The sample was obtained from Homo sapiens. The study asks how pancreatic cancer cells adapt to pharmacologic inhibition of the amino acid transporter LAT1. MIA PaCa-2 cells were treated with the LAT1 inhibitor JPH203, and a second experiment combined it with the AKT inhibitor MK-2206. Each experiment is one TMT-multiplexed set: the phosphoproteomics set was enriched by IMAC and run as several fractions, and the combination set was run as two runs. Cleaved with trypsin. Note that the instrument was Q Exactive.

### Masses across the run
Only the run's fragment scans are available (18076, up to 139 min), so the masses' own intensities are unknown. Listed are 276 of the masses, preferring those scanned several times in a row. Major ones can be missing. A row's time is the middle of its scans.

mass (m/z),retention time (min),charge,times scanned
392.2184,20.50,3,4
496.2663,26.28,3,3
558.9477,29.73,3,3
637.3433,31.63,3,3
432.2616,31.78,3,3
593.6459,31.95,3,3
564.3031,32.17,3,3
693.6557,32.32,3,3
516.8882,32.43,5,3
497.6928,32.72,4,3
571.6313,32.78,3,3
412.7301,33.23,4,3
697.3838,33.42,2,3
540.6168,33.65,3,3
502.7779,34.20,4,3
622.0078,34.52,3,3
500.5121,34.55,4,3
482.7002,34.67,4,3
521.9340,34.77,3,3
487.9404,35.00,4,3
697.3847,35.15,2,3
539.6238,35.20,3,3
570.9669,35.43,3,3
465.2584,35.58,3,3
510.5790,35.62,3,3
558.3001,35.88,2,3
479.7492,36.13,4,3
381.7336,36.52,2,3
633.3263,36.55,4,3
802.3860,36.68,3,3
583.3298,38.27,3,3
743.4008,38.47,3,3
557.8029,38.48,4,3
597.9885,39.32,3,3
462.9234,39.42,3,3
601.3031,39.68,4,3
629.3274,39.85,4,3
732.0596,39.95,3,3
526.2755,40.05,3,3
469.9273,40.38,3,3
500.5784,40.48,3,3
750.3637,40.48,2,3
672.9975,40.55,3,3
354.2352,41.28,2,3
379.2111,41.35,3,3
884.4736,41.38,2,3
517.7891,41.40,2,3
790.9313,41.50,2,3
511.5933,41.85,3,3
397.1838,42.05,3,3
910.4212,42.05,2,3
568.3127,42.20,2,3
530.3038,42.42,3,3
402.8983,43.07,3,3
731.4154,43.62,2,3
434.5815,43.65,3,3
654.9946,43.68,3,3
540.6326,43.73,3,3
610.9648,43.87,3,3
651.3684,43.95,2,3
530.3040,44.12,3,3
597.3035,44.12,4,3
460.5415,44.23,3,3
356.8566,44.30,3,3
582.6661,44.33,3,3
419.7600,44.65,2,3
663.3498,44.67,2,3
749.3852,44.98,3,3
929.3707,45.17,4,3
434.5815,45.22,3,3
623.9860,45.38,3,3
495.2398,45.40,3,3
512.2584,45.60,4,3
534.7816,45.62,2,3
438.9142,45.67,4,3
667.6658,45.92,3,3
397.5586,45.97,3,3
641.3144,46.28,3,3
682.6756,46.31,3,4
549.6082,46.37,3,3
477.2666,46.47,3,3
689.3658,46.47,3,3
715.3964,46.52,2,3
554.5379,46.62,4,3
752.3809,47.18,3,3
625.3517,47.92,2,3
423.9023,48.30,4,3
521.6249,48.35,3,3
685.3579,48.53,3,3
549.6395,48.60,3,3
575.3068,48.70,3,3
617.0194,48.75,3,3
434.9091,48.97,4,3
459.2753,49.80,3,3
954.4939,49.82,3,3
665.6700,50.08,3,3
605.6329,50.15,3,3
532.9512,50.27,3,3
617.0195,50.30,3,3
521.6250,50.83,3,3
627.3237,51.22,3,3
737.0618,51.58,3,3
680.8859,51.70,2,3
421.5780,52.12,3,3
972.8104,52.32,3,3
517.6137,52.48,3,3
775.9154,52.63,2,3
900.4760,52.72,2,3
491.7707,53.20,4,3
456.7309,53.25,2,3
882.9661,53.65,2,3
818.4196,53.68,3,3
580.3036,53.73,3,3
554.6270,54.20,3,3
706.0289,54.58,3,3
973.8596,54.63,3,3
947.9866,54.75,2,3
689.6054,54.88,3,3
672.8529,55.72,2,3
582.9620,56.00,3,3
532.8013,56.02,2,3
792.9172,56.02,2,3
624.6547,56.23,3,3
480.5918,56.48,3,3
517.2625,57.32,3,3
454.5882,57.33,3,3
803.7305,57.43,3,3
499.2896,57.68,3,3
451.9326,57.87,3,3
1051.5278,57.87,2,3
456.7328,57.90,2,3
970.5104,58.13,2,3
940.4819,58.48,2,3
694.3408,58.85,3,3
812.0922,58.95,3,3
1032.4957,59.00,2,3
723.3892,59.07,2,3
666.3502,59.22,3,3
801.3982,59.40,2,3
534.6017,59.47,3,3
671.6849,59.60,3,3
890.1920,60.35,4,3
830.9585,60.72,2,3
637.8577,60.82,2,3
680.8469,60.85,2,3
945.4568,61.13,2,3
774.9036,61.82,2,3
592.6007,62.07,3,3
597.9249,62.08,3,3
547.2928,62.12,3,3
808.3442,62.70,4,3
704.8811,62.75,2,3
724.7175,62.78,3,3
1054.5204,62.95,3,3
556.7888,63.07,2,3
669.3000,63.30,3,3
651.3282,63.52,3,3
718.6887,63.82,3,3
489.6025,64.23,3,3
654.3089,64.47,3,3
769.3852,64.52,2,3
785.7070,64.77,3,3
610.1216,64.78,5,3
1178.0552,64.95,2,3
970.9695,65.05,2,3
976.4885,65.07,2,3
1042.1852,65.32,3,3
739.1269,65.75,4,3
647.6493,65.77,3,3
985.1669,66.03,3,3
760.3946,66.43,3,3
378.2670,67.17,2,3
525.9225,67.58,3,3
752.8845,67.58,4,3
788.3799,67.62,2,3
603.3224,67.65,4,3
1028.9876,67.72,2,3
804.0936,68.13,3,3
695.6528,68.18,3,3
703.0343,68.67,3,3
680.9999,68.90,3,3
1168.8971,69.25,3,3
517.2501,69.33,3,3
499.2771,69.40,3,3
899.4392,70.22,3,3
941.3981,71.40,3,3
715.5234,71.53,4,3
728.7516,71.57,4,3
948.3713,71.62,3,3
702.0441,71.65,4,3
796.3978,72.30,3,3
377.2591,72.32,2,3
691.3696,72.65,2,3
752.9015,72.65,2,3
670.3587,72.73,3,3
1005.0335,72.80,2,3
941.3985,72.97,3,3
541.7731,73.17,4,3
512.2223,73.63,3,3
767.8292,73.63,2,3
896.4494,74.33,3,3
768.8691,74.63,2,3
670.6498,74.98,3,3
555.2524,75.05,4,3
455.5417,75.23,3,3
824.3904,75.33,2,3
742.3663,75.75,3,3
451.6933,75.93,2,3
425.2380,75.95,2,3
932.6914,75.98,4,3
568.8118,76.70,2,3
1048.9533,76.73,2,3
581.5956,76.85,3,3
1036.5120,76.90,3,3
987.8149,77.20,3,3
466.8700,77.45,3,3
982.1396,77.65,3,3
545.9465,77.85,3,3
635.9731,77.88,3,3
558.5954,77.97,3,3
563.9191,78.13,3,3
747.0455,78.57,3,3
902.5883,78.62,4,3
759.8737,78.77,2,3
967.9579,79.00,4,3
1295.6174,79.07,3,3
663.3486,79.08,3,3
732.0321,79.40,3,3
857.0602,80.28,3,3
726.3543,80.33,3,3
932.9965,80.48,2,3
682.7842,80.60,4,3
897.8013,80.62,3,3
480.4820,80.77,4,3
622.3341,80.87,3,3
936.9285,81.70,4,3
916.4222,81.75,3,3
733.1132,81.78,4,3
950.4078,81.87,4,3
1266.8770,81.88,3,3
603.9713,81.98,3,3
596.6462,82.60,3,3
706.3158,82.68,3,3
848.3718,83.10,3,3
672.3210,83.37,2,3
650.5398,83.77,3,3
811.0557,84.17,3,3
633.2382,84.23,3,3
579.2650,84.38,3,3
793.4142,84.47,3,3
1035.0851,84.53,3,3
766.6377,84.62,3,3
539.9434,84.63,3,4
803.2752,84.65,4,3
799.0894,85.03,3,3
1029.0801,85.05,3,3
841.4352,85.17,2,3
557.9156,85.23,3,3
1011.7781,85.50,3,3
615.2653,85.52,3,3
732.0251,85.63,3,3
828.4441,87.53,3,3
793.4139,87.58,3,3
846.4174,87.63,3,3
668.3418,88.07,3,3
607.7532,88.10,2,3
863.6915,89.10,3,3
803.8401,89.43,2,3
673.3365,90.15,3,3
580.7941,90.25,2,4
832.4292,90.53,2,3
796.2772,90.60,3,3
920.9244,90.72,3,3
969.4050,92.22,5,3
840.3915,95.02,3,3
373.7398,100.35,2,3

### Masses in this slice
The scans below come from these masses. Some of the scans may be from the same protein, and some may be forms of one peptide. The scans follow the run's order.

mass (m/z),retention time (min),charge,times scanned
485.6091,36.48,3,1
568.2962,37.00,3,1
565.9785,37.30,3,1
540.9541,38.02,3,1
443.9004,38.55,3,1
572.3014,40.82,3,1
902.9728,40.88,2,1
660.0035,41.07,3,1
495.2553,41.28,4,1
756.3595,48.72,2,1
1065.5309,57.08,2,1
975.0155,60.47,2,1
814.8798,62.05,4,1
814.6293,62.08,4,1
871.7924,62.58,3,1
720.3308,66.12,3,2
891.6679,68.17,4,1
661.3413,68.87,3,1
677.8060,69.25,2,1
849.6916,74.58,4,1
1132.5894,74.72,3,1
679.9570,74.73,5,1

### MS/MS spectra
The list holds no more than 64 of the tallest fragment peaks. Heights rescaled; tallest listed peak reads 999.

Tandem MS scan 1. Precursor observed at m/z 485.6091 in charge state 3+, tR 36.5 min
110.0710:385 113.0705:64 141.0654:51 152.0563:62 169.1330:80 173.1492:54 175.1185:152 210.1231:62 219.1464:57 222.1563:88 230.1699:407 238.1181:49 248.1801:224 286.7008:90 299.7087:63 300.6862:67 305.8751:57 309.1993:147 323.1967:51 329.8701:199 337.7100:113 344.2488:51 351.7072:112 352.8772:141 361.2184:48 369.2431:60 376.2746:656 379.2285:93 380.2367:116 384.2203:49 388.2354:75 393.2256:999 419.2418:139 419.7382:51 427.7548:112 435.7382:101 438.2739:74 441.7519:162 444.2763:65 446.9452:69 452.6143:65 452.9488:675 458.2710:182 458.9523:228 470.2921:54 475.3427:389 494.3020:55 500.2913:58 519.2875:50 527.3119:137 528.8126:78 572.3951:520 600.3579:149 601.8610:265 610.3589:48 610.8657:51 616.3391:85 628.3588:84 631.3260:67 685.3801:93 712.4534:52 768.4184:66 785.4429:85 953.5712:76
What each peak is:
ion	m/z
y1	376.2746
y2	475.3427
y3	572.3951
y3^2	286.7008
b4^2	323.1967
b5^2	351.7072
y5-98	712.4534
b2-17	470.2921
b3-17	527.3119
b4-17	628.3588
b5-17	685.3801
b6-98	785.4429
b6-98^2	393.2256
b7-98^2	441.7519
precursor-98^3	452.9488
intact tag	230.1699
Best candidate: (+229.16)-RTGTGT(+79.97)PVK(+229.16)
Estimated probability: 0.99
Alternatives: n/a
Protein: Zinc finger protein 644 (ZNF644, Q9H582)

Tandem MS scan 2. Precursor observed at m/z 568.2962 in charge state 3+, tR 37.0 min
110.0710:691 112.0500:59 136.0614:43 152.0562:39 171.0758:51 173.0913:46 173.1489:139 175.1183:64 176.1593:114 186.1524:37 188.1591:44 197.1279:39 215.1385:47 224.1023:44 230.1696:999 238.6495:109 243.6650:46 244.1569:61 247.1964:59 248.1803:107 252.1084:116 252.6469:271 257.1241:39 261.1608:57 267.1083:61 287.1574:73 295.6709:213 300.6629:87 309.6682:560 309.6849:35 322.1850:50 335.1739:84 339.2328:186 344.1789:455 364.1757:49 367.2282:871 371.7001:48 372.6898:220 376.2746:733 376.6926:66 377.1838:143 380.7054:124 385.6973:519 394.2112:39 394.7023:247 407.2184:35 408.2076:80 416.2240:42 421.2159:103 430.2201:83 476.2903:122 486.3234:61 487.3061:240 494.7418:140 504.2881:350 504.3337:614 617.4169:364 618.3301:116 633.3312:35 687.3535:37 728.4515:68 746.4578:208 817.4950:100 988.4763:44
What each peak is:
ion	m/z
y1	376.2746
y2	504.3337
y3	617.4169
y4	746.4578
y5	817.4950
b1	367.2282
b2	504.2881
b2^2	252.6469
b3	618.3301
b3^2	309.6682
y2-18	486.3234
y2-17	487.3061
y2-17^2	244.1569
y4-18	728.4515
b3-18^2	300.6629
b4-98	687.3535
b4-98^2	344.1789
b5-98^2	394.7023
b6-98^2	430.2201
b7-98	988.4763
b7-98^2	494.7418
a1	339.2328
a2	476.2903
internal TA	173.0913
internal HN	252.1084
immonium H	110.0710
intact tag	230.1696
Best candidate: (+229.16)-HHNS(+79.97)TAELQK(+229.16)
Estimated probability: 0.95
Alternatives: n/a
Protein: Multidrug resistance-associated protein 1 (ABCC1, P33527)

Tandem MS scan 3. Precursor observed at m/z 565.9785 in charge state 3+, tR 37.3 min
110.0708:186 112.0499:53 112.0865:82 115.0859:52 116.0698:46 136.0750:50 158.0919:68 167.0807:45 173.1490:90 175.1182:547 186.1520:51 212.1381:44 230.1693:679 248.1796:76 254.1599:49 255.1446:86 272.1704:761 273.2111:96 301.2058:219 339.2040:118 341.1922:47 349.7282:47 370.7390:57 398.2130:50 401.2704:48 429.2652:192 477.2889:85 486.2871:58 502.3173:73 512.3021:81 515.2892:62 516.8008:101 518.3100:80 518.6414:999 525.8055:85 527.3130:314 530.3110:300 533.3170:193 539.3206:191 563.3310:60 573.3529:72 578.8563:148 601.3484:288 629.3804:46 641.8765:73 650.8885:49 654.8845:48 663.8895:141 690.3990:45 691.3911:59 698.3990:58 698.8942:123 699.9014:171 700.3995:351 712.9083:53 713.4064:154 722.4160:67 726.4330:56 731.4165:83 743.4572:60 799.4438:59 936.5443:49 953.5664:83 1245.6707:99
What each peak is:
ion	m/z
y1	175.1182
y2	272.1704
b1	301.2058
b2	429.2652
b3	530.3110
b4	601.3484
b5	698.3990
b6	799.4438
b7^2	578.8563
b8^2	629.3804
y1-17	158.0919
y2-18	254.1599
y2-17	255.1446
y3-98	341.1922
b3-18	512.3021
b9-98^2	663.8895
a1	273.2111
a2	401.2704
a3	502.3173
a4	573.3529
precursor-98^3	533.3170
immonium R-17	112.0865
intact tag	230.1693
Best candidate: (+229.16)-AQTAPTK(+229.16)TS(+79.97)PR
Estimated probability: 0.99
Alternatives: n/a
Protein: E3 ubiquitin-protein ligase TRIP12 (TRIP12, Q14669)

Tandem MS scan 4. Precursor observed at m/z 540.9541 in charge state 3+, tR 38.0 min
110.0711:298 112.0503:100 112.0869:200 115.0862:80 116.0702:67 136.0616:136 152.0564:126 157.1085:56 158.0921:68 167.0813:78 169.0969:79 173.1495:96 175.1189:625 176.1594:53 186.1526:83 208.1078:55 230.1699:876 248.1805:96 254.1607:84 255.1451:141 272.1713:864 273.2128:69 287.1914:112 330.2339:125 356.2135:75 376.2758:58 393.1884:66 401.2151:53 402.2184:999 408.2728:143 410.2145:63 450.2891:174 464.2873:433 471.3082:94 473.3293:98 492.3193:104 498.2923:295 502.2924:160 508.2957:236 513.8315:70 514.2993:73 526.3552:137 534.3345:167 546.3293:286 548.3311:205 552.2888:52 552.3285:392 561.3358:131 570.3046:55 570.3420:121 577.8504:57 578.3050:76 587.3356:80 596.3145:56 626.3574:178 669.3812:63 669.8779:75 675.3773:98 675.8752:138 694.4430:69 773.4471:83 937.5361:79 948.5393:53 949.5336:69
What each peak is:
ion	m/z
y1	175.1189
y2	272.1713
b1	287.1914
b2	402.2184
b4	570.3046
b5^2	464.2873
b7^2	548.3311
y1-18	157.1085
y1-17	158.0921
y2-18	254.1607
y2-17	255.1451
y6-98	596.3145
y9-98^2	561.3358
b9-98^2	626.3574
precursor-98^3	508.2957
internal PAK(+229.16)	526.3552
internal PAK(+229.16)PA	694.4430
immonium R-17	112.0869
intact tag	230.1699
Best candidate: (+229.16)-GDPAK(+229.16)PASS(+79.97)PR
Estimated probability: 0.95
Alternatives: n/a
Protein: Holliday junction recognition protein (HJURP, Q8NCD3)

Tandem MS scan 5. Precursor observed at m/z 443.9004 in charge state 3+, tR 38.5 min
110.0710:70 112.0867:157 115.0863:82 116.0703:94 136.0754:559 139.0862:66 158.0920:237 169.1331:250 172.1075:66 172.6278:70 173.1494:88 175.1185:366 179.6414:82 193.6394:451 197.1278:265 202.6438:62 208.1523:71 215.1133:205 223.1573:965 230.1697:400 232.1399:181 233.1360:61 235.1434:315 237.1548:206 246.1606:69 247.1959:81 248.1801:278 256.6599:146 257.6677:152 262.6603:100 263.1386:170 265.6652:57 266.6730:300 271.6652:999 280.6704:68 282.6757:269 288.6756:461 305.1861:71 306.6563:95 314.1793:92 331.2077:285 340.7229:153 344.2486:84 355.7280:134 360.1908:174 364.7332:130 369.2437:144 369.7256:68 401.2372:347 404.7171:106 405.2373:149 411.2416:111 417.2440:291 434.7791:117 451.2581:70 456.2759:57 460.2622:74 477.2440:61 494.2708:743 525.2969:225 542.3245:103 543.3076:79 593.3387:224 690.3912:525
What each peak is:
ion	m/z
y1	175.1185
y2	232.1399
y3	331.2077
y4	494.2708
y5	593.3387
y6	690.3912
b1^2	193.6394
b2^2	237.1548
y1-17	158.0920
y2-17	215.1133
y3-17	314.1793
y4-17	477.2440
b2-17	456.2759
b3-98	542.3245
b3-98^2	271.6652
b5-98^2	369.7256
b6-98^2	451.2581
precursor-98^3	411.2416
internal PV-28	169.1331
internal PV	197.1278
internal VY-28	235.1434
internal VY	263.1386
internal PVY	360.1908
immonium R-17	112.0867
immonium Y	136.0754
intact tag	230.1697
Best candidate: (+229.16)-RSS(+79.97)PVYVGR
Estimated probability: 0.98
Alternatives: n/a
Protein: Protein-glutamine gamma-glutamyltransferase 2 (TGM2, P21980)

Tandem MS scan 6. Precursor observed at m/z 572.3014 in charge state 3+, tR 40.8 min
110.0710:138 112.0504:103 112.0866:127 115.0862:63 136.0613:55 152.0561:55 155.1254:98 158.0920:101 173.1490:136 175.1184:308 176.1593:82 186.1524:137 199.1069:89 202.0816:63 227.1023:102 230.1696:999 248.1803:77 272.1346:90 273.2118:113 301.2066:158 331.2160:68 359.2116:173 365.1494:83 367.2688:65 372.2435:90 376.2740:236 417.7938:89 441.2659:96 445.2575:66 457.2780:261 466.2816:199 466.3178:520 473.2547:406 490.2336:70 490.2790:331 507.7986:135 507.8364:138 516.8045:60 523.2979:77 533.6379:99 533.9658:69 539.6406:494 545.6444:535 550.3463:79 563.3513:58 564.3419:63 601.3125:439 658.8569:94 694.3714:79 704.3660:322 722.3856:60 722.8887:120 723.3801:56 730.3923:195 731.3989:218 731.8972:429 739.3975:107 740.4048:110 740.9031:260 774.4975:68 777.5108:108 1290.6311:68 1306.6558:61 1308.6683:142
What each peak is:
ion	m/z
y1	175.1184
y4	490.2336
y6	704.3660
b1	301.2066
b2	372.2435
y1-17	158.0920
y2-17	272.1346
y10-98^2	658.8569
b3-98	441.2659
b5-98^2	457.2780
b6-98^2	507.7986
b7-98^2	564.3419
a1	273.2118
precursor-98^3	539.6406
immonium R-17	112.0866
intact tag	230.1696
Best candidate: (+229.16)-AAS(+79.97)K(+229.16)DTISNNR
Estimated probability: 0.98
Alternatives: n/a
Protein: E3 ubiquitin-protein ligase TRIP12 (TRIP12, Q14669)

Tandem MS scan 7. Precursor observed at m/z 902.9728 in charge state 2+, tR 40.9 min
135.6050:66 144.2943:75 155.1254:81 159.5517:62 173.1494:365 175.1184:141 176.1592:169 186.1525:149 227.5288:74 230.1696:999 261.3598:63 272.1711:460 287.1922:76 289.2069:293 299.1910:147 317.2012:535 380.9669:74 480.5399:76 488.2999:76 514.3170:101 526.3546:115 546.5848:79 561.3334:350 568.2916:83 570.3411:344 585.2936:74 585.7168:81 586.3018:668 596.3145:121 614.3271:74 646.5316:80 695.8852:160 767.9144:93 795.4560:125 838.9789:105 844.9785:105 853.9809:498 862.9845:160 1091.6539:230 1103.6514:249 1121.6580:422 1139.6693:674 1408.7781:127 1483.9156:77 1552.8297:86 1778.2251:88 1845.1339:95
Against scan 4, the neutral mass is about 184.09 Da heavier. The peaks in common include scan 4's y1 and y2. Moved by the same mass: that scan's b2 to 586.3018 (b4 here).
What each peak is:
ion	m/z
y1	175.1184
y2	272.1711
b1	317.2012
b4	586.3018
y6-98	596.3145
y9-98	1121.6580
y9-98^2	561.3334
y12-98^2	695.8852
b4-18	568.2916
a1	289.2069
precursor-98^2	853.9809
internal PAK(+229.16)	526.3546
internal PGDPAK(+229.16)	795.4560
intact tag	230.1696
Best candidate: (+229.16)-SPGDPAK(+229.16)PASS(+79.97)PR
Estimated probability: 0.75
Alternatives: (+229.16)-S(+79.97)PGDPAK(+229.16)PASSPR, 0.05; (+229.16)-SPGDPAK(+229.16)PAS(+79.97)SPR, 0.05
Localization is not certain.
Protein: Holliday junction recognition protein (HJURP, Q8NCD3)

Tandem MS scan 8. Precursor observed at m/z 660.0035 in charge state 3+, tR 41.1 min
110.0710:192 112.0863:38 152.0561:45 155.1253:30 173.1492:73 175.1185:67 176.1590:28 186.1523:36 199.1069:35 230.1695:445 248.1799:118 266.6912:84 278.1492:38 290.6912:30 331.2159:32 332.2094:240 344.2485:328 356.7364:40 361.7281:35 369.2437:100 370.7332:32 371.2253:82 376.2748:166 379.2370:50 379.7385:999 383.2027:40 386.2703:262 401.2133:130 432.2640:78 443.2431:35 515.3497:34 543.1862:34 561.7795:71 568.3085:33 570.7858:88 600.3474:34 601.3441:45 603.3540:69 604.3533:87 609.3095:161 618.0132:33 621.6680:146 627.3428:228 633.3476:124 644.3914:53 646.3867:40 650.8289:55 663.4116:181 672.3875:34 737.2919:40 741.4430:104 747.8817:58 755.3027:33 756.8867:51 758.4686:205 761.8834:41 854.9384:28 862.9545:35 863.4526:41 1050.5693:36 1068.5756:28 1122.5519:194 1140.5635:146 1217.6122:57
What each peak is:
ion	m/z
y1	376.2748
y2^2	266.6912
y3^2	331.2159
y4	758.4686
y4^2	379.7385
y8	1217.6122
y8^2	609.3095
b1	386.2703
b3^2	290.6912
y2-17	515.3497
y3-17	644.3914
y4-17	741.4430
y4-18^2	370.7332
y4-17^2	371.2253
y9-98^2	650.8289
y11-98^2	747.8817
b4-98	663.4116
b4-98^2	332.2094
b8-98	1122.5519
b8-98^2	561.7795
precursor-98^3	627.3428
internal PER	383.2027
immonium R-17	112.0863
intact tag	230.1695
Best candidate: (+229.16)-RPPT(+79.97)PC(+57.02)SDPERK(+229.16)
Estimated probability: 0.99
Alternatives: n/a
Protein: HIRA-interacting protein 3 (HIRIP3, Q9BW71)

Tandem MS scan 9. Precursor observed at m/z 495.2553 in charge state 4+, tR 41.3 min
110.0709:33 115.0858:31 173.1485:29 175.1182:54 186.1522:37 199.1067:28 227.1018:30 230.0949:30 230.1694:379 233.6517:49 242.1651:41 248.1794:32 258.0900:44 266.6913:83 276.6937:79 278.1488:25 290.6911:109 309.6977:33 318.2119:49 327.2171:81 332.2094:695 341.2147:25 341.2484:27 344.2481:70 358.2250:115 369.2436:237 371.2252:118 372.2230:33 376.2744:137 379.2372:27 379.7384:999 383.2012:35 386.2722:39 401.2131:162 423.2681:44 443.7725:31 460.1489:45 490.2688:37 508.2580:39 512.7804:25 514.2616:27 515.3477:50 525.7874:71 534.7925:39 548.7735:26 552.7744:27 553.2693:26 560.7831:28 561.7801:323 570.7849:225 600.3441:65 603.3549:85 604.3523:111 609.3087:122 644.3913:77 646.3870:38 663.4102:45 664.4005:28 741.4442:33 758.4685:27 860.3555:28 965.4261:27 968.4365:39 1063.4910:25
The same neutral mass as scan 8, in a different charge state and at about the same time. Shared peaks include scan 8's b1, b3^2, y1, y2^2, y4, y4^2 and y8^2.
What each peak is:
ion	m/z
y1	376.2744
y2^2	266.6913
y4	758.4685
y4^2	379.7384
y7^2	560.7831
y8^2	609.3087
b1	386.2722
b2^2	242.1651
b3^2	290.6911
y2-17	515.3477
y3-17	644.3913
y4-17	741.4442
y4-17^2	371.2252
b2-17^2	233.6517
b4-98	663.4102
b4-98^2	332.2094
b8-98^2	561.7801
internal PE-28	199.1067
internal PE	227.1018
internal PC(+57.02)-28	230.0949
internal PC(+57.02)	258.0900
internal PER	383.2012
internal PC(+57.02)SD	460.1489
intact tag	230.1694
Best candidate: (+229.16)-RPPT(+79.97)PC(+57.02)SDPERK(+229.16)
Estimated probability: 0.99
Alternatives: n/a
Protein: HIRA-interacting protein 3 (HIRIP3, Q9BW71)

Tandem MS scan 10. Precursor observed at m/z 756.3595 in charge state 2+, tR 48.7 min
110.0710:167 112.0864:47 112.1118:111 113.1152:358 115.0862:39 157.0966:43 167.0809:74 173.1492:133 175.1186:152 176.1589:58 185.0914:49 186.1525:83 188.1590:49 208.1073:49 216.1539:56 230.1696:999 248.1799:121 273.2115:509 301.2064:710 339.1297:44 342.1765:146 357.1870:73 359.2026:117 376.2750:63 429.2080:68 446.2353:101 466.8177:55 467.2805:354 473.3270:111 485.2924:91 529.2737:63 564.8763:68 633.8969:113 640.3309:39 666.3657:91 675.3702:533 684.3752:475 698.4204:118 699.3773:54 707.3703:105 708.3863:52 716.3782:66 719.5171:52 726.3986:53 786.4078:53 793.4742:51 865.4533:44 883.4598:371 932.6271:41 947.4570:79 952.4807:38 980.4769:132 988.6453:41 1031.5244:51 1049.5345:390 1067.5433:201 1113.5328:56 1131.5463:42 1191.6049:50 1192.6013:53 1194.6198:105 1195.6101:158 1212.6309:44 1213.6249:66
What each peak is:
ion	m/z
y1	175.1186
y3	359.2026
y4	446.2353
y9	947.4570
b1	301.2064
y3-17	342.1765
y4-17	429.2080
y5-64	529.2737
y7-64	699.3773
y8-64	786.4078
y9-64	883.4598
y11-98	1113.5328
b3-98	467.2805
b6-98	708.3863
a1	273.2115
precursor-98^2	707.3703
immonium R-17	112.0864
intact tag	230.1696
Best candidate: (+229.16)-APS(+79.97)PSGLM(+15.99)SPSR
Estimated probability: 0.95
Alternatives: n/a
Protein: Calmodulin-regulated spectrin-associated protein 3 (CAMSAP3, Q9P1Y5)

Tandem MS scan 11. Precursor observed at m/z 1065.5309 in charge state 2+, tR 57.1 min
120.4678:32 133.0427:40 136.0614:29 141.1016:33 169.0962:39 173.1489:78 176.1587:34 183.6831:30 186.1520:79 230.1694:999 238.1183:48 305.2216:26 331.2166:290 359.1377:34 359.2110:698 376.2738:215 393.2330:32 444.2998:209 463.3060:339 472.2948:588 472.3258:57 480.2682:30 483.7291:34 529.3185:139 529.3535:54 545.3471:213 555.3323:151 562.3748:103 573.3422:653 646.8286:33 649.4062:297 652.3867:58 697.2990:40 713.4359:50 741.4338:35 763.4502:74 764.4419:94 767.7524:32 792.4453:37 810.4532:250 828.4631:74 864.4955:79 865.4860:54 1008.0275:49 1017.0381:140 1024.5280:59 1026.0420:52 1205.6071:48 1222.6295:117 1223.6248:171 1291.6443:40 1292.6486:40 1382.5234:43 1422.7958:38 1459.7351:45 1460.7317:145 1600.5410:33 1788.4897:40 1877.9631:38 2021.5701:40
What each peak is:
ion	m/z
y1	376.2738
y2	463.3060
y3	562.3748
y4	649.4062
y5	763.4502
y6	864.4955
y7	1024.5280
y9	1222.6295
b1	359.2110
b2	472.2948
b3	573.3422
b5	741.4338
y9-17	1205.6071
y10-98	1291.6443
y12-98	1459.7351
b3-18	555.3323
b4-18	652.3867
b6-98	810.4532
a1	331.2166
a2	444.2998
a3	545.3471
a5	713.4359
internal PA-28	141.1016
internal PA	169.0962
internal PTC(+57.02)	359.1377
immonium C(cam)	133.0427
intact tag	230.1694
y9 M+1	1223.6248
y10-98 M+1	1292.6486
Best candidate: (+229.16)-ELTPAS(+79.97)PTC(+57.02)TNSVSK(+229.16)
Estimated probability: 0.95
Alternatives: n/a
Protein: DNA excision repair protein ERCC-5 (ERCC5, P28715)

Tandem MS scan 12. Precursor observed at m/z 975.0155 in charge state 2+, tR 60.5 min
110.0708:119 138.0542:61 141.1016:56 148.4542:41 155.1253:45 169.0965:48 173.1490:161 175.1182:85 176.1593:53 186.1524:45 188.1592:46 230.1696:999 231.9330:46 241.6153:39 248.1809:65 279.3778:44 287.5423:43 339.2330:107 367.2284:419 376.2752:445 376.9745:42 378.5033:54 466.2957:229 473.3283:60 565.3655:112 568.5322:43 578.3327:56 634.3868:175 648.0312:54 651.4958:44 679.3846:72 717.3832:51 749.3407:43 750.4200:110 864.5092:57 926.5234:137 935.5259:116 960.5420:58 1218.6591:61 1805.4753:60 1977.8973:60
What each peak is:
ion	m/z
y1	376.2752
y3	578.3327
y4	679.3846
y5	750.4200
b1	367.2284
b2	466.2957
b3	565.3655
b4-98	634.3868
a1	339.2330
immonium H	110.0708
intact tag	230.1696
Best candidate: (+229.16)-HVVS(+79.97)PEQIATSDK(+229.16)
Estimated probability: 0.99
Alternatives: n/a
Protein: Zinc finger protein 644 (ZNF644, Q9H582)

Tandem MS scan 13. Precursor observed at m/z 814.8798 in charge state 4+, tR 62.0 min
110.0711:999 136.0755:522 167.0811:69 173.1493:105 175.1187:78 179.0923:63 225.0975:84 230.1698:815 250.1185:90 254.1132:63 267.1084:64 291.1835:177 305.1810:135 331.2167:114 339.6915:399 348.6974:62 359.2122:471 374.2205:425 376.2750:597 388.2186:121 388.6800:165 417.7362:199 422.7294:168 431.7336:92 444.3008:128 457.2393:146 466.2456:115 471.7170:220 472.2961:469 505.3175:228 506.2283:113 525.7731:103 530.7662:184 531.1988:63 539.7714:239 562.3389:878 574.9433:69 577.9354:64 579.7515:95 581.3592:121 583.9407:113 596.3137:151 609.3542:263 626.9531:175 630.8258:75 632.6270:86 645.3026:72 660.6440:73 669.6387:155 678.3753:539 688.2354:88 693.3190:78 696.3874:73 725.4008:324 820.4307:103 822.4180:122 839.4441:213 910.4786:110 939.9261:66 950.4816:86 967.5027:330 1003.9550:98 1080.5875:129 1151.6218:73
What each peak is:
ion	m/z
y1	376.2750
y2	505.3175
y3	562.3389
y4	725.4008
y5	839.4441
y6	910.4786
y7	967.5027
y8	1080.5875
y9	1151.6218
b1	359.2122
b2	472.2961
b3	609.3542
b3^2	305.1810
b4^2	388.6800
b9^2	645.3026
y5-17	822.4180
y7-17	950.4816
b4-98	678.3753
b4-98^2	339.6915
b5-98^2	388.2186
b6-98^2	431.7336
b6-18^2	471.7170
b8-98^2	539.7714
b8-18^2	579.7515
b9-98^2	596.3137
b15-98^2	939.9261
b16-98^2	1003.9550
a1	331.2167
a2	444.3008
a3	581.3592
internal SH	225.0975
internal HE	267.1084
immonium H	110.0711
immonium Y	136.0755
intact tag	230.1698
Best candidate: (+229.16)-ELHS(+79.97)PSSELSSC(+57.02)SHEQALGANYGEK(+229.16) selected as M+1
Estimated probability: 0.90
Alternatives: (+229.16)-ELHSPS(+79.97)SELSSC(+57.02)SHEQALGANYGEK(+229.16) selected as M+1, 0.10
Localization is not certain.
Protein: ETS translocation variant 5 (ETV5, P41161)

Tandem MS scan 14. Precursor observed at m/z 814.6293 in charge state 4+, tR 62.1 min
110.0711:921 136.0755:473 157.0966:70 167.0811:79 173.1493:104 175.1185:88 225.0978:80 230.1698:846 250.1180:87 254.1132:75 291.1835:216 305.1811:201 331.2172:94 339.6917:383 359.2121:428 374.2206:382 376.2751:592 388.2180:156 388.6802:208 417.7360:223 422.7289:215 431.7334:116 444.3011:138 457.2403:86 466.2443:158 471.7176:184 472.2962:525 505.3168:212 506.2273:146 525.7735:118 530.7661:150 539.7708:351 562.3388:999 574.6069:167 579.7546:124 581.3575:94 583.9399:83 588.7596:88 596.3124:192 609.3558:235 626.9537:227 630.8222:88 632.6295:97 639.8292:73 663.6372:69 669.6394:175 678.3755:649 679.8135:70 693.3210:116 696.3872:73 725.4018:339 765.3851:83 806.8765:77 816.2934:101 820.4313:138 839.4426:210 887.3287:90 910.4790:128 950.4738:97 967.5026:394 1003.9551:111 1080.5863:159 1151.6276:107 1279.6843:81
What each peak is:
ion	m/z
y1	376.2751
y2	505.3168
y3	562.3388
y4	725.4018
y5	839.4426
y6	910.4790
y7	967.5026
y8	1080.5863
y9	1151.6276
y10	1279.6843
b1	359.2121
b2	472.2962
b3	609.3558
b3^2	305.1811
b4^2	388.6802
b8^2	588.7596
y7-17	950.4738
b4-98	678.3755
b4-98^2	339.6917
b5-98^2	388.2180
b6-98^2	431.7334
b6-18^2	471.7176
b8-98^2	539.7708
b8-18^2	579.7546
b9-98^2	596.3124
b10-98^2	639.8292
b10-18^2	679.8135
b13-98^2	806.8765
b16-98^2	1003.9551
a1	331.2172
a2	444.3011
a3	581.3575
internal SH	225.0978
immonium H	110.0711
immonium Y	136.0755
intact tag	230.1698
Best candidate: (+229.16)-ELHS(+79.97)PSSELSSC(+57.02)SHEQALGANYGEK(+229.16)
Estimated probability: 0.98
Alternatives: n/a
Protein: ETS translocation variant 5 (ETV5, P41161)

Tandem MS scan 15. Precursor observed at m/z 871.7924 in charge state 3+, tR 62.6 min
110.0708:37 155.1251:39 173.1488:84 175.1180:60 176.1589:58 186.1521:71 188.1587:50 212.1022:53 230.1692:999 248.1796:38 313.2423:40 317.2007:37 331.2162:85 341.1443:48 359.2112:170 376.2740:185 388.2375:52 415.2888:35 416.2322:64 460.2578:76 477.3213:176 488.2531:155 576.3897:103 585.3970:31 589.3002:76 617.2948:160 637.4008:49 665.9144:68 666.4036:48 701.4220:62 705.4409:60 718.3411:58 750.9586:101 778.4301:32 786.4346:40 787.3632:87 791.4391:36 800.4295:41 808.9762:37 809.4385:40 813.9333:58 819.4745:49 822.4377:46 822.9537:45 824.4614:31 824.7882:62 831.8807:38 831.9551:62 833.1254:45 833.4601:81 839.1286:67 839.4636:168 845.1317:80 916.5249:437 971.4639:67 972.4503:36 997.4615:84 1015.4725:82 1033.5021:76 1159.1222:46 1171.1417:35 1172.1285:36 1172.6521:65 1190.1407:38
What each peak is:
ion	m/z
y1	376.2740
y2	477.3213
y3	576.3897
y5	819.4745
y6	916.5249
y7^2	637.4008
y9^2	701.4220
y10^2	750.9586
b1	359.2112
b2	488.2531
b3	617.2948
b4	718.3411
b5-98	787.3632
b7-98	1015.4725
b11-98^2	800.4295
a1	331.2162
a2	460.2578
a3	589.3002
precursor-98^3	839.1286
internal PN	212.1022
internal PNE	341.1443
intact tag	230.1692
precursor-98^3 M+1	839.4636
Best candidate: (+229.16)-EEETS(+79.97)IDVAGK(+229.16)PNEVTK(+229.16)
Estimated probability: 0.95
Alternatives: n/a
Protein: Monocarboxylate transporter 1 (SLC16A1, P53985)

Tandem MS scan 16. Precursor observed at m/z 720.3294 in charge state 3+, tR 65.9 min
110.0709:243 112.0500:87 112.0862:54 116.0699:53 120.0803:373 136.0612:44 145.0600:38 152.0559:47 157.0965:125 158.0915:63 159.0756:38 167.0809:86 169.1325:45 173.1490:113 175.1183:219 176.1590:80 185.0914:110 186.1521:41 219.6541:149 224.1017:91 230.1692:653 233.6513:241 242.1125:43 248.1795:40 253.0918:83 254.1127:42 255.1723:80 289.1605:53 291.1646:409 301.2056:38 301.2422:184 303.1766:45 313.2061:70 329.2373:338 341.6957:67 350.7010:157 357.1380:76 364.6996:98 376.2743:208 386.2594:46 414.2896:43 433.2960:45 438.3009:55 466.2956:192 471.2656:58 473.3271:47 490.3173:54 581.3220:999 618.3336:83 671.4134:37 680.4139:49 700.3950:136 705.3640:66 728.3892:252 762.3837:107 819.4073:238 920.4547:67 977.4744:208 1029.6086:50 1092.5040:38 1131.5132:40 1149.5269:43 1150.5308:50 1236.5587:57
What each peak is:
ion	m/z
y1	175.1183
y2	289.1605
b1	329.2373
b2	466.2956
b2^2	233.6513
b3	581.3220
b3^2	291.1646
b4	728.3892
b4^2	364.6996
y1-17	158.0915
y4-98	471.2656
y5-98	618.3336
y6-98	705.3640
y7-98	762.3837
y8-98	819.4073
y9-98	920.4547
y10-98	977.4744
a1	301.2422
a2	438.3009
a4	700.3950
internal SG	145.0600
internal PS-28	157.0965
internal GT	159.0756
internal PS-18	167.0809
internal PS	185.0914
internal PSG-18	224.1017
internal PSG	242.1125
internal HD	253.0918
immonium H	110.0709
immonium R-17	112.0862
immonium F	120.0803
intact tag	230.1692
Best candidate: (+229.16)-VHDFPSGNGTGGSFS(+79.97)LNR selected as M+1
Estimated probability: 0.80
Alternatives: (+229.16)-VHDFPSGN(+0.98)GT(+79.97)GGSFSLNR, 0.05
Protein: E3 ubiquitin-protein ligase TRIP12 (TRIP12, Q14669)

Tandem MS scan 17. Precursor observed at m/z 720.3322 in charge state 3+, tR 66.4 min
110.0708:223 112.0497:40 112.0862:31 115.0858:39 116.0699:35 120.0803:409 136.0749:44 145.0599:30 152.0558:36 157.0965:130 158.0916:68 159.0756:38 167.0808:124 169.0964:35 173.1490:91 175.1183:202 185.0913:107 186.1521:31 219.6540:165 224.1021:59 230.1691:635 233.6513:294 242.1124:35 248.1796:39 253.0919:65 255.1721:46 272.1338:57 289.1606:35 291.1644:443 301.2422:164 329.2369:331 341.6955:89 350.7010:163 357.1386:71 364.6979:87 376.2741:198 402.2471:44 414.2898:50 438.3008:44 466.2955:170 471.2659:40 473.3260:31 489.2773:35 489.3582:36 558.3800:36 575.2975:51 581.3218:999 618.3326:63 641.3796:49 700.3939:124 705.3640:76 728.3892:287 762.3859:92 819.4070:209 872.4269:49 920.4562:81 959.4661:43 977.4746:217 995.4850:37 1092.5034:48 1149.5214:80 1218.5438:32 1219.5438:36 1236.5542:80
What each peak is:
ion	m/z
y1	175.1183
y2	289.1606
y3	402.2471
b1	329.2369
b2	466.2955
b2^2	233.6513
b3	581.3218
b3^2	291.1644
b4	728.3892
b4^2	364.6979
y1-17	158.0916
y2-17	272.1338
y4-98	471.2659
y5-98	618.3326
y6-98	705.3640
y7-98	762.3859
y8-98	819.4070
y9-98	920.4562
y10-98	977.4746
a1	301.2422
a2	438.3008
a4	700.3939
internal SG	145.0599
internal PS-28	157.0965
internal GT	159.0756
internal PS-18	167.0808
internal PS	185.0913
internal PSG-18	224.1021
internal PSG	242.1124
internal HD	253.0919
immonium H	110.0708
immonium R-17	112.0862
immonium F	120.0803
intact tag	230.1691
Best candidate: (+229.16)-VHDFPSGNGTGGSFS(+79.97)LNR selected as M+1
Estimated probability: 0.80
Alternatives: (+229.16)-VHDFPSGNGTGGS(+79.97)FSLNR selected as M+1, 0.15
Localization is not certain.
Protein: E3 ubiquitin-protein ligase TRIP12 (TRIP12, Q14669)

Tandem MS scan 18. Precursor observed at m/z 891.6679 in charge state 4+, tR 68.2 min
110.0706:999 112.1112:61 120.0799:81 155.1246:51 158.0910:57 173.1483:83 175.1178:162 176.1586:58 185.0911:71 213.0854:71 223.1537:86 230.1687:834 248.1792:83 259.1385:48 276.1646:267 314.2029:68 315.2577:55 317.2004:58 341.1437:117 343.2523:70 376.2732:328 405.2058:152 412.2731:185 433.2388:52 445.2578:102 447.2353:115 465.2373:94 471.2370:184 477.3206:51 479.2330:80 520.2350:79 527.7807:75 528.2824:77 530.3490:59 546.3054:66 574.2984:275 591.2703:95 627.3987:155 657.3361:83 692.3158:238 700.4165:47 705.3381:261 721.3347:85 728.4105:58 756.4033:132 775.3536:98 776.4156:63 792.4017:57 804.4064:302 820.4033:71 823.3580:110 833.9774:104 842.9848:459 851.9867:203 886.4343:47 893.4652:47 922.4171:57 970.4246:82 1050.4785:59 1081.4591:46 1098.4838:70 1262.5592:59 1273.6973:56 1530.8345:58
What each peak is:
ion	m/z
y1	175.1178
y2	276.1646
y3	405.2058
y4	520.2350
y5	591.2703
y6	692.3158
y7	823.3580
y8	970.4246
y9	1098.4838
b1	317.2004
b2	445.2578
b3	574.2984
b4	721.3347
b5	820.4033
b6^2	479.2330
y1-17	158.0910
y2-17	259.1385
y9-17	1081.4591
b4-64	657.3361
b5-64	756.4033
b6-64	893.4652
a3	546.3054
internal PDQ	341.1437
internal VNK(+229.16)E	700.4165
immonium H	110.0706
immonium F	120.0799
intact tag	230.1687
Best candidate: (+229.16)-SQEM(+15.99)VHLVNK(+229.16)ESSET(+79.97)PDQFMTADETR
Estimated probability: 0.55
Alternatives: (+229.16)-SQEM(+15.99)VHLVNK(+229.16)ES(+79.97)SETPDQFMTADETR, 0.20; (+229.16)-SQEM(+15.99)VHLVNK(+229.16)ESS(+79.97)ETPDQFMTADETR, 0.20
Localization is not certain.
Protein: CD44 antigen (CD44, P16070)

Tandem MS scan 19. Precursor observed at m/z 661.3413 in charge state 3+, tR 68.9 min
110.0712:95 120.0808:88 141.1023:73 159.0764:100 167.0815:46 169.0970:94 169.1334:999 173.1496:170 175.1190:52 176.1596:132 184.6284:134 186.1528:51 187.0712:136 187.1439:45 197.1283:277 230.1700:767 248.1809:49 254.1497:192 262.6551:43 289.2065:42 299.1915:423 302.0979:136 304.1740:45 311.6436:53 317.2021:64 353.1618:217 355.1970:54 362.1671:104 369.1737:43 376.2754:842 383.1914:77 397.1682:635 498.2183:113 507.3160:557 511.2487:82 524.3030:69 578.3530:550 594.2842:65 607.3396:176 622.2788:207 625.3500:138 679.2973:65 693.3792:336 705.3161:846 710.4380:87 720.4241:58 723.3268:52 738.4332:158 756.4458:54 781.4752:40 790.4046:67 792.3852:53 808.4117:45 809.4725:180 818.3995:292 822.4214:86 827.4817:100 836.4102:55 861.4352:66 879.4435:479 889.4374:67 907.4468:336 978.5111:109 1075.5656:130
What each peak is:
ion	m/z
y1	376.2754
y2	507.3160
y3	578.3530
y4	693.3792
y5	822.4214
y6	879.4435
y7	978.5111
y8	1075.5656
b1	397.1682
b3	622.2788
b4	723.3268
b5	836.4102
b6	907.4468
y6-18	861.4352
b3-98	524.3030
b4-98	625.3500
b4-18	705.3161
b5-98	738.4332
b5-18	818.3995
b6-98	809.4725
b6-18	889.4374
a1	369.1737
a3	594.2842
a5	808.4117
internal AP-28	141.1023
internal GE-28	159.0764
internal AP	169.0970
internal PV-28	169.1334
internal GE	187.0712
internal PV	197.1283
internal PVG	254.1497
internal GED	302.0979
internal PVGE	383.1914
internal PVGED	498.2183
intact tag	230.1700
Best candidate: (+229.16)-S(+79.97)PQTLAPVGEDAMK(+229.16)
Estimated probability: 0.99
Alternatives: n/a
Protein: Symplekin (SYMPK, Q92797)

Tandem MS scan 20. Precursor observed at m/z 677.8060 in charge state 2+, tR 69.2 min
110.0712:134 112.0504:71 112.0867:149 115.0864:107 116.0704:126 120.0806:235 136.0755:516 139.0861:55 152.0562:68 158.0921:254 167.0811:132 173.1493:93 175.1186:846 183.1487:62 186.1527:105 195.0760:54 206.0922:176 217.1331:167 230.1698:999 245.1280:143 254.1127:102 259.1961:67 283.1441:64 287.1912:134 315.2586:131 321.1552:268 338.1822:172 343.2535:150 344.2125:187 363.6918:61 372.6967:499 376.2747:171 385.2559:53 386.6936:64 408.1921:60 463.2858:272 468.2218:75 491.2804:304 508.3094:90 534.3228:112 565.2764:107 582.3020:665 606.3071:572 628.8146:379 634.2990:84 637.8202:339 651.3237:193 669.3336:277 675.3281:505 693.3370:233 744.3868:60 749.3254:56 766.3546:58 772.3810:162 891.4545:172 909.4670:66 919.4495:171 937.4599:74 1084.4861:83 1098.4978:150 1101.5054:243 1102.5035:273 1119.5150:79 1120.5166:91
What each peak is:
ion	m/z
y1	175.1186
y2	338.1822
y4	582.3020
b1	287.1912
b2	344.2125
b3	491.2804
b4	606.3071
y1-17	158.0921
y2-17	321.1552
y3-17	468.2218
y4-17	565.2764
y4-17^2	283.1441
y5-98	651.3237
y6-98	766.3546
b5-98	675.3281
b6-98	772.3810
b7-98	919.4495
a1	259.1961
a3	463.2858
precursor-98^2	628.8146
internal PF-28	217.1331
internal PF	245.1280
internal PFY	408.1921
immonium R-17	112.0867
immonium F	120.0806
immonium Y	136.0755
intact tag	230.1698
Best candidate: (+229.16)-GGFDS(+79.97)PFYR
Estimated probability: 0.99
Alternatives: n/a
Protein: Hamartin (TSC1, Q92574)

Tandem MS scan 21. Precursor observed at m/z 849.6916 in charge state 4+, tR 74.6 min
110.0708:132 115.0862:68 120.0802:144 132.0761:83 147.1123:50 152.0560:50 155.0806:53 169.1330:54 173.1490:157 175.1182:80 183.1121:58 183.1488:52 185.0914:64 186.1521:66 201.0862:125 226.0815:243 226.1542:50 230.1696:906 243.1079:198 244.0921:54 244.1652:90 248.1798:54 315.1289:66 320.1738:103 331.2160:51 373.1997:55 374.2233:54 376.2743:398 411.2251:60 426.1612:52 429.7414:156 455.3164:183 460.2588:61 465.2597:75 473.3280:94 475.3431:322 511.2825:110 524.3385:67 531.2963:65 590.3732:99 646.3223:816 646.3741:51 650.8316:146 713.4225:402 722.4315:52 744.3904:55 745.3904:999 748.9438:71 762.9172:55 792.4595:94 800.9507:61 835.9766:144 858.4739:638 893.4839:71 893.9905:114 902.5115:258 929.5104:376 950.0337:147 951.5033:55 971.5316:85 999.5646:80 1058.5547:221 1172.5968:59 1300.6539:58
What each peak is:
ion	m/z
y1	376.2743
y2	475.3431
y3	590.3732
y6	902.5115
b1	331.2160
b2	460.2588
b3	531.2963
b4	646.3223
b5	745.3904
b6	858.4739
b7	929.5104
b8	1058.5547
b9	1172.5968
b10	1300.6539
y7-98	971.5316
y9-98^2	713.4225
y10-98^2	748.9438
y11-98^2	792.4595
y12-98^2	835.9766
y13-98^2	893.4839
y14-98^2	950.0337
y15-98^2	999.5646
internal PS	185.0914
internal EA	201.0862
internal EN-18	226.0815
internal NQ	243.1079
internal EN	244.0921
internal AEN	315.1289
internal PK(+229.16)	455.3164
intact tag	230.1696
y13-98^2 M+1	893.9905
Best candidate: (+229.16)-TEADVLAENQVLDSSAPK(+229.16)S(+79.97)PSQDVK(+229.16)
Estimated probability: 0.98
Alternatives: n/a
Protein: FMR1-interacting protein NUFIP1 (NUFIP1, Q9UHK0)

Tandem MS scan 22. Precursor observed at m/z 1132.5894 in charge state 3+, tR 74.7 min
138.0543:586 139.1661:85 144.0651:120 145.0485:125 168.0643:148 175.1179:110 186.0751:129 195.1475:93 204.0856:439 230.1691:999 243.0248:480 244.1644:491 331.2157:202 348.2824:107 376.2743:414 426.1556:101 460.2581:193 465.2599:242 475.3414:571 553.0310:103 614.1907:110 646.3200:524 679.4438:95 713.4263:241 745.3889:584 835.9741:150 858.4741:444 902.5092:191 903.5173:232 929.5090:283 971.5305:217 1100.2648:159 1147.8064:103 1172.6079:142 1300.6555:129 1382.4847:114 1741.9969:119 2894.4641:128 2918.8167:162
Same neutral mass as scan 21, at another charge and at about the same time. The peaks in common include scan 21's b4, b5, b6, b7, b10, y1, y2 and y6.
What each peak is:
ion	m/z
y1	376.2743
y2	475.3414
y6	902.5092
b1	331.2157
b2	460.2581
b4	646.3200
b5	745.3889
b6	858.4741
b7	929.5090
b10	1300.6555
y7-98	971.5305
y9-98^2	713.4263
y12-98^2	835.9741
intact tag	230.1691
Best candidate: (+229.16)-TEADVLAENQVLDSSAPK(+229.16)S(+79.97)PSQDVK(+229.16)
Estimated probability: 0.95
Alternatives: n/a
Protein: FMR1-interacting protein NUFIP1 (NUFIP1, Q9UHK0)

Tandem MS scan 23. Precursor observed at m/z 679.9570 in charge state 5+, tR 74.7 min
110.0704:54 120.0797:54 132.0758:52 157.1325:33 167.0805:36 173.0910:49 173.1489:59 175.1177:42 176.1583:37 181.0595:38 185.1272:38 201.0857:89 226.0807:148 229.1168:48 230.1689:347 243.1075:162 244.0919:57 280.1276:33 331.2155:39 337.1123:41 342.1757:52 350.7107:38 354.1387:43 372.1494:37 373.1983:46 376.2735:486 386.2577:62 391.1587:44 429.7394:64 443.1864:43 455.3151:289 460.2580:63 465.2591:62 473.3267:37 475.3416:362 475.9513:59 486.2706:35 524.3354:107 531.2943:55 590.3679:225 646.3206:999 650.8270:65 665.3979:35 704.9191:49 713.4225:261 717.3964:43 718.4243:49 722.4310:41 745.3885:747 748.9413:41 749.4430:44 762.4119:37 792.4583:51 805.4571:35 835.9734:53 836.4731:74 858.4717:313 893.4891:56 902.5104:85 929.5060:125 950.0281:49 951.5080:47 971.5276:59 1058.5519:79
Same neutral mass as scan 22, at another charge and at about the same time. Shared peaks include that scan's b2, b4, b5, b6, b7, y1, y2 and y6.
What each peak is:
ion	m/z
y1	376.2735
y2	475.3416
y3	590.3679
y4	718.4243
y5	805.4571
y6	902.5104
y9^2	762.4119
b1	331.2155
b2	460.2580
b3	531.2943
b4	646.3206
b5	745.3885
b6	858.4717
b7	929.5060
b8	1058.5519
y4-18^2	350.7107
y7-98	971.5276
y7-98^2	486.2706
y9-98^2	713.4225
y10-98^2	748.9413
y11-98^2	792.4583
y12-98^2	835.9734
y13-98^2	893.4891
y14-98^2	950.0281
a5	717.3964
internal LA-28	157.1325
internal EA-28	173.0910
internal LA	185.1272
internal EA	201.0857
internal EN-18	226.0807
internal LD	229.1168
internal NQ	243.1075
internal EN	244.0919
internal NQV	342.1757
internal ENQ-18	354.1387
internal ENQ	372.1494
internal AENQ	443.1864
internal PK(+229.16)	455.3151
intact tag	230.1689
y10-98^2 M+1	749.4430
y12-98^2 M+1	836.4731
Best candidate: (+229.16)-TEADVLAENQVLDSSAPK(+229.16)S(+79.97)PSQDVK(+229.16)
Estimated probability: 0.99
Alternatives: n/a
Protein: FMR1-interacting protein NUFIP1 (NUFIP1, Q9UHK0)

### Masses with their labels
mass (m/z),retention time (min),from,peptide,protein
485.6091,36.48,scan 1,(+229.16)-RTGTGT(+79.97)PVK(+229.16),ZNF644
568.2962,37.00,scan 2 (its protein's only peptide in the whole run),(+229.16)-HHNS(+79.97)TAELQK(+229.16),ABCC1 (rests on one peptide)
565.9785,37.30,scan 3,(+229.16)-AQTAPTK(+229.16)TS(+79.97)PR,TRIP12
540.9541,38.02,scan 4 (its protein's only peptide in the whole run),(+229.16)-GDPAK(+229.16)PASS(+79.97)PR,HJURP (rests on one peptide)
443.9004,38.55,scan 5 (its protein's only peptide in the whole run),(+229.16)-RSS(+79.97)PVYVGR,TGM2 (rests on one peptide)
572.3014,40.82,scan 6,(+229.16)-AAS(+79.97)K(+229.16)DTISNNR,TRIP12
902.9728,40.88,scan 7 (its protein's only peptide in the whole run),(+229.16)-SPGDPAK(+229.16)PASS(+79.97)PR (site uncertain),HJURP (rests on one peptide)
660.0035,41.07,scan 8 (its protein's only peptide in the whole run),(+229.16)-RPPT(+79.97)PC(+57.02)SDPERK(+229.16),HIRIP3 (rests on one peptide)
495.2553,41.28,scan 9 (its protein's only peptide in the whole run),(+229.16)-RPPT(+79.97)PC(+57.02)SDPERK(+229.16),HIRIP3 (rests on one peptide)
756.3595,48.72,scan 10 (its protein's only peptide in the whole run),(+229.16)-APS(+79.97)PSGLM(+15.99)SPSR,CAMSAP3 (rests on one peptide)
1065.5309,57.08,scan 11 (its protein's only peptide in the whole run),(+229.16)-ELTPAS(+79.97)PTC(+57.02)TNSVSK(+229.16),ERCC5 (rests on one peptide)
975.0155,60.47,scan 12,(+229.16)-HVVS(+79.97)PEQIATSDK(+229.16),ZNF644
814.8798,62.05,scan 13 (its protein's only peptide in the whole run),(+229.16)-ELHS(+79.97)PSSELSSC(+57.02)SHEQALGANYGEK(+229.16) selected as M+1 (site uncertain),ETV5 (rests on one peptide)
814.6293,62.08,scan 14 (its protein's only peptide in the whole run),(+229.16)-ELHS(+79.97)PSSELSSC(+57.02)SHEQALGANYGEK(+229.16),ETV5 (rests on one peptide)
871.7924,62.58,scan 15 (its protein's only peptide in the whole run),(+229.16)-EEETS(+79.97)IDVAGK(+229.16)PNEVTK(+229.16),SLC16A1 (rests on one peptide)
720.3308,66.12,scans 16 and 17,(+229.16)-VHDFPSGNGTGGSFS(+79.97)LNR selected as M+1 (modification uncertain),TRIP12
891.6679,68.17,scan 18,(+229.16)-SQEM(+15.99)VHLVNK(+229.16)ESSET(+79.97)PDQFMTADETR (site uncertain),CD44
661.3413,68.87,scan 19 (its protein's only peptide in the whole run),(+229.16)-S(+79.97)PQTLAPVGEDAMK(+229.16),SYMPK (rests on one peptide)
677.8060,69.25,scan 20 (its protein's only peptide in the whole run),(+229.16)-GGFDS(+79.97)PFYR,TSC1 (rests on one peptide)
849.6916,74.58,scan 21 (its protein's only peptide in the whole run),(+229.16)-TEADVLAENQVLDSSAPK(+229.16)S(+79.97)PSQDVK(+229.16),NUFIP1 (rests on one peptide)
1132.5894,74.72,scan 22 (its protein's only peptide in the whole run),(+229.16)-TEADVLAENQVLDSSAPK(+229.16)S(+79.97)PSQDVK(+229.16),NUFIP1 (rests on one peptide)
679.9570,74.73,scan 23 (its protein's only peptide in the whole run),(+229.16)-TEADVLAENQVLDSSAPK(+229.16)S(+79.97)PSQDVK(+229.16),NUFIP1 (rests on one peptide)

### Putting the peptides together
- Scans 1 and 12: 2 peptides of Zinc finger protein 644 (ZNF644, Q9H582). These scans cover residues 997-1009 and 1015-1023 of its 1327 residues.
- Scans 3, 6, 16 and 17: 3 peptides of E3 ubiquitin-protein ligase TRIP12 (TRIP12, Q14669). These scans cover residues 1076-1086, 1236-1253 and 1419-1429 of its 1992 residues.
- Scans 4 and 7: 2 peptides of Holliday junction recognition protein (HJURP, Q8NCD3). These scans cover residues 201-213 of its 748 residues.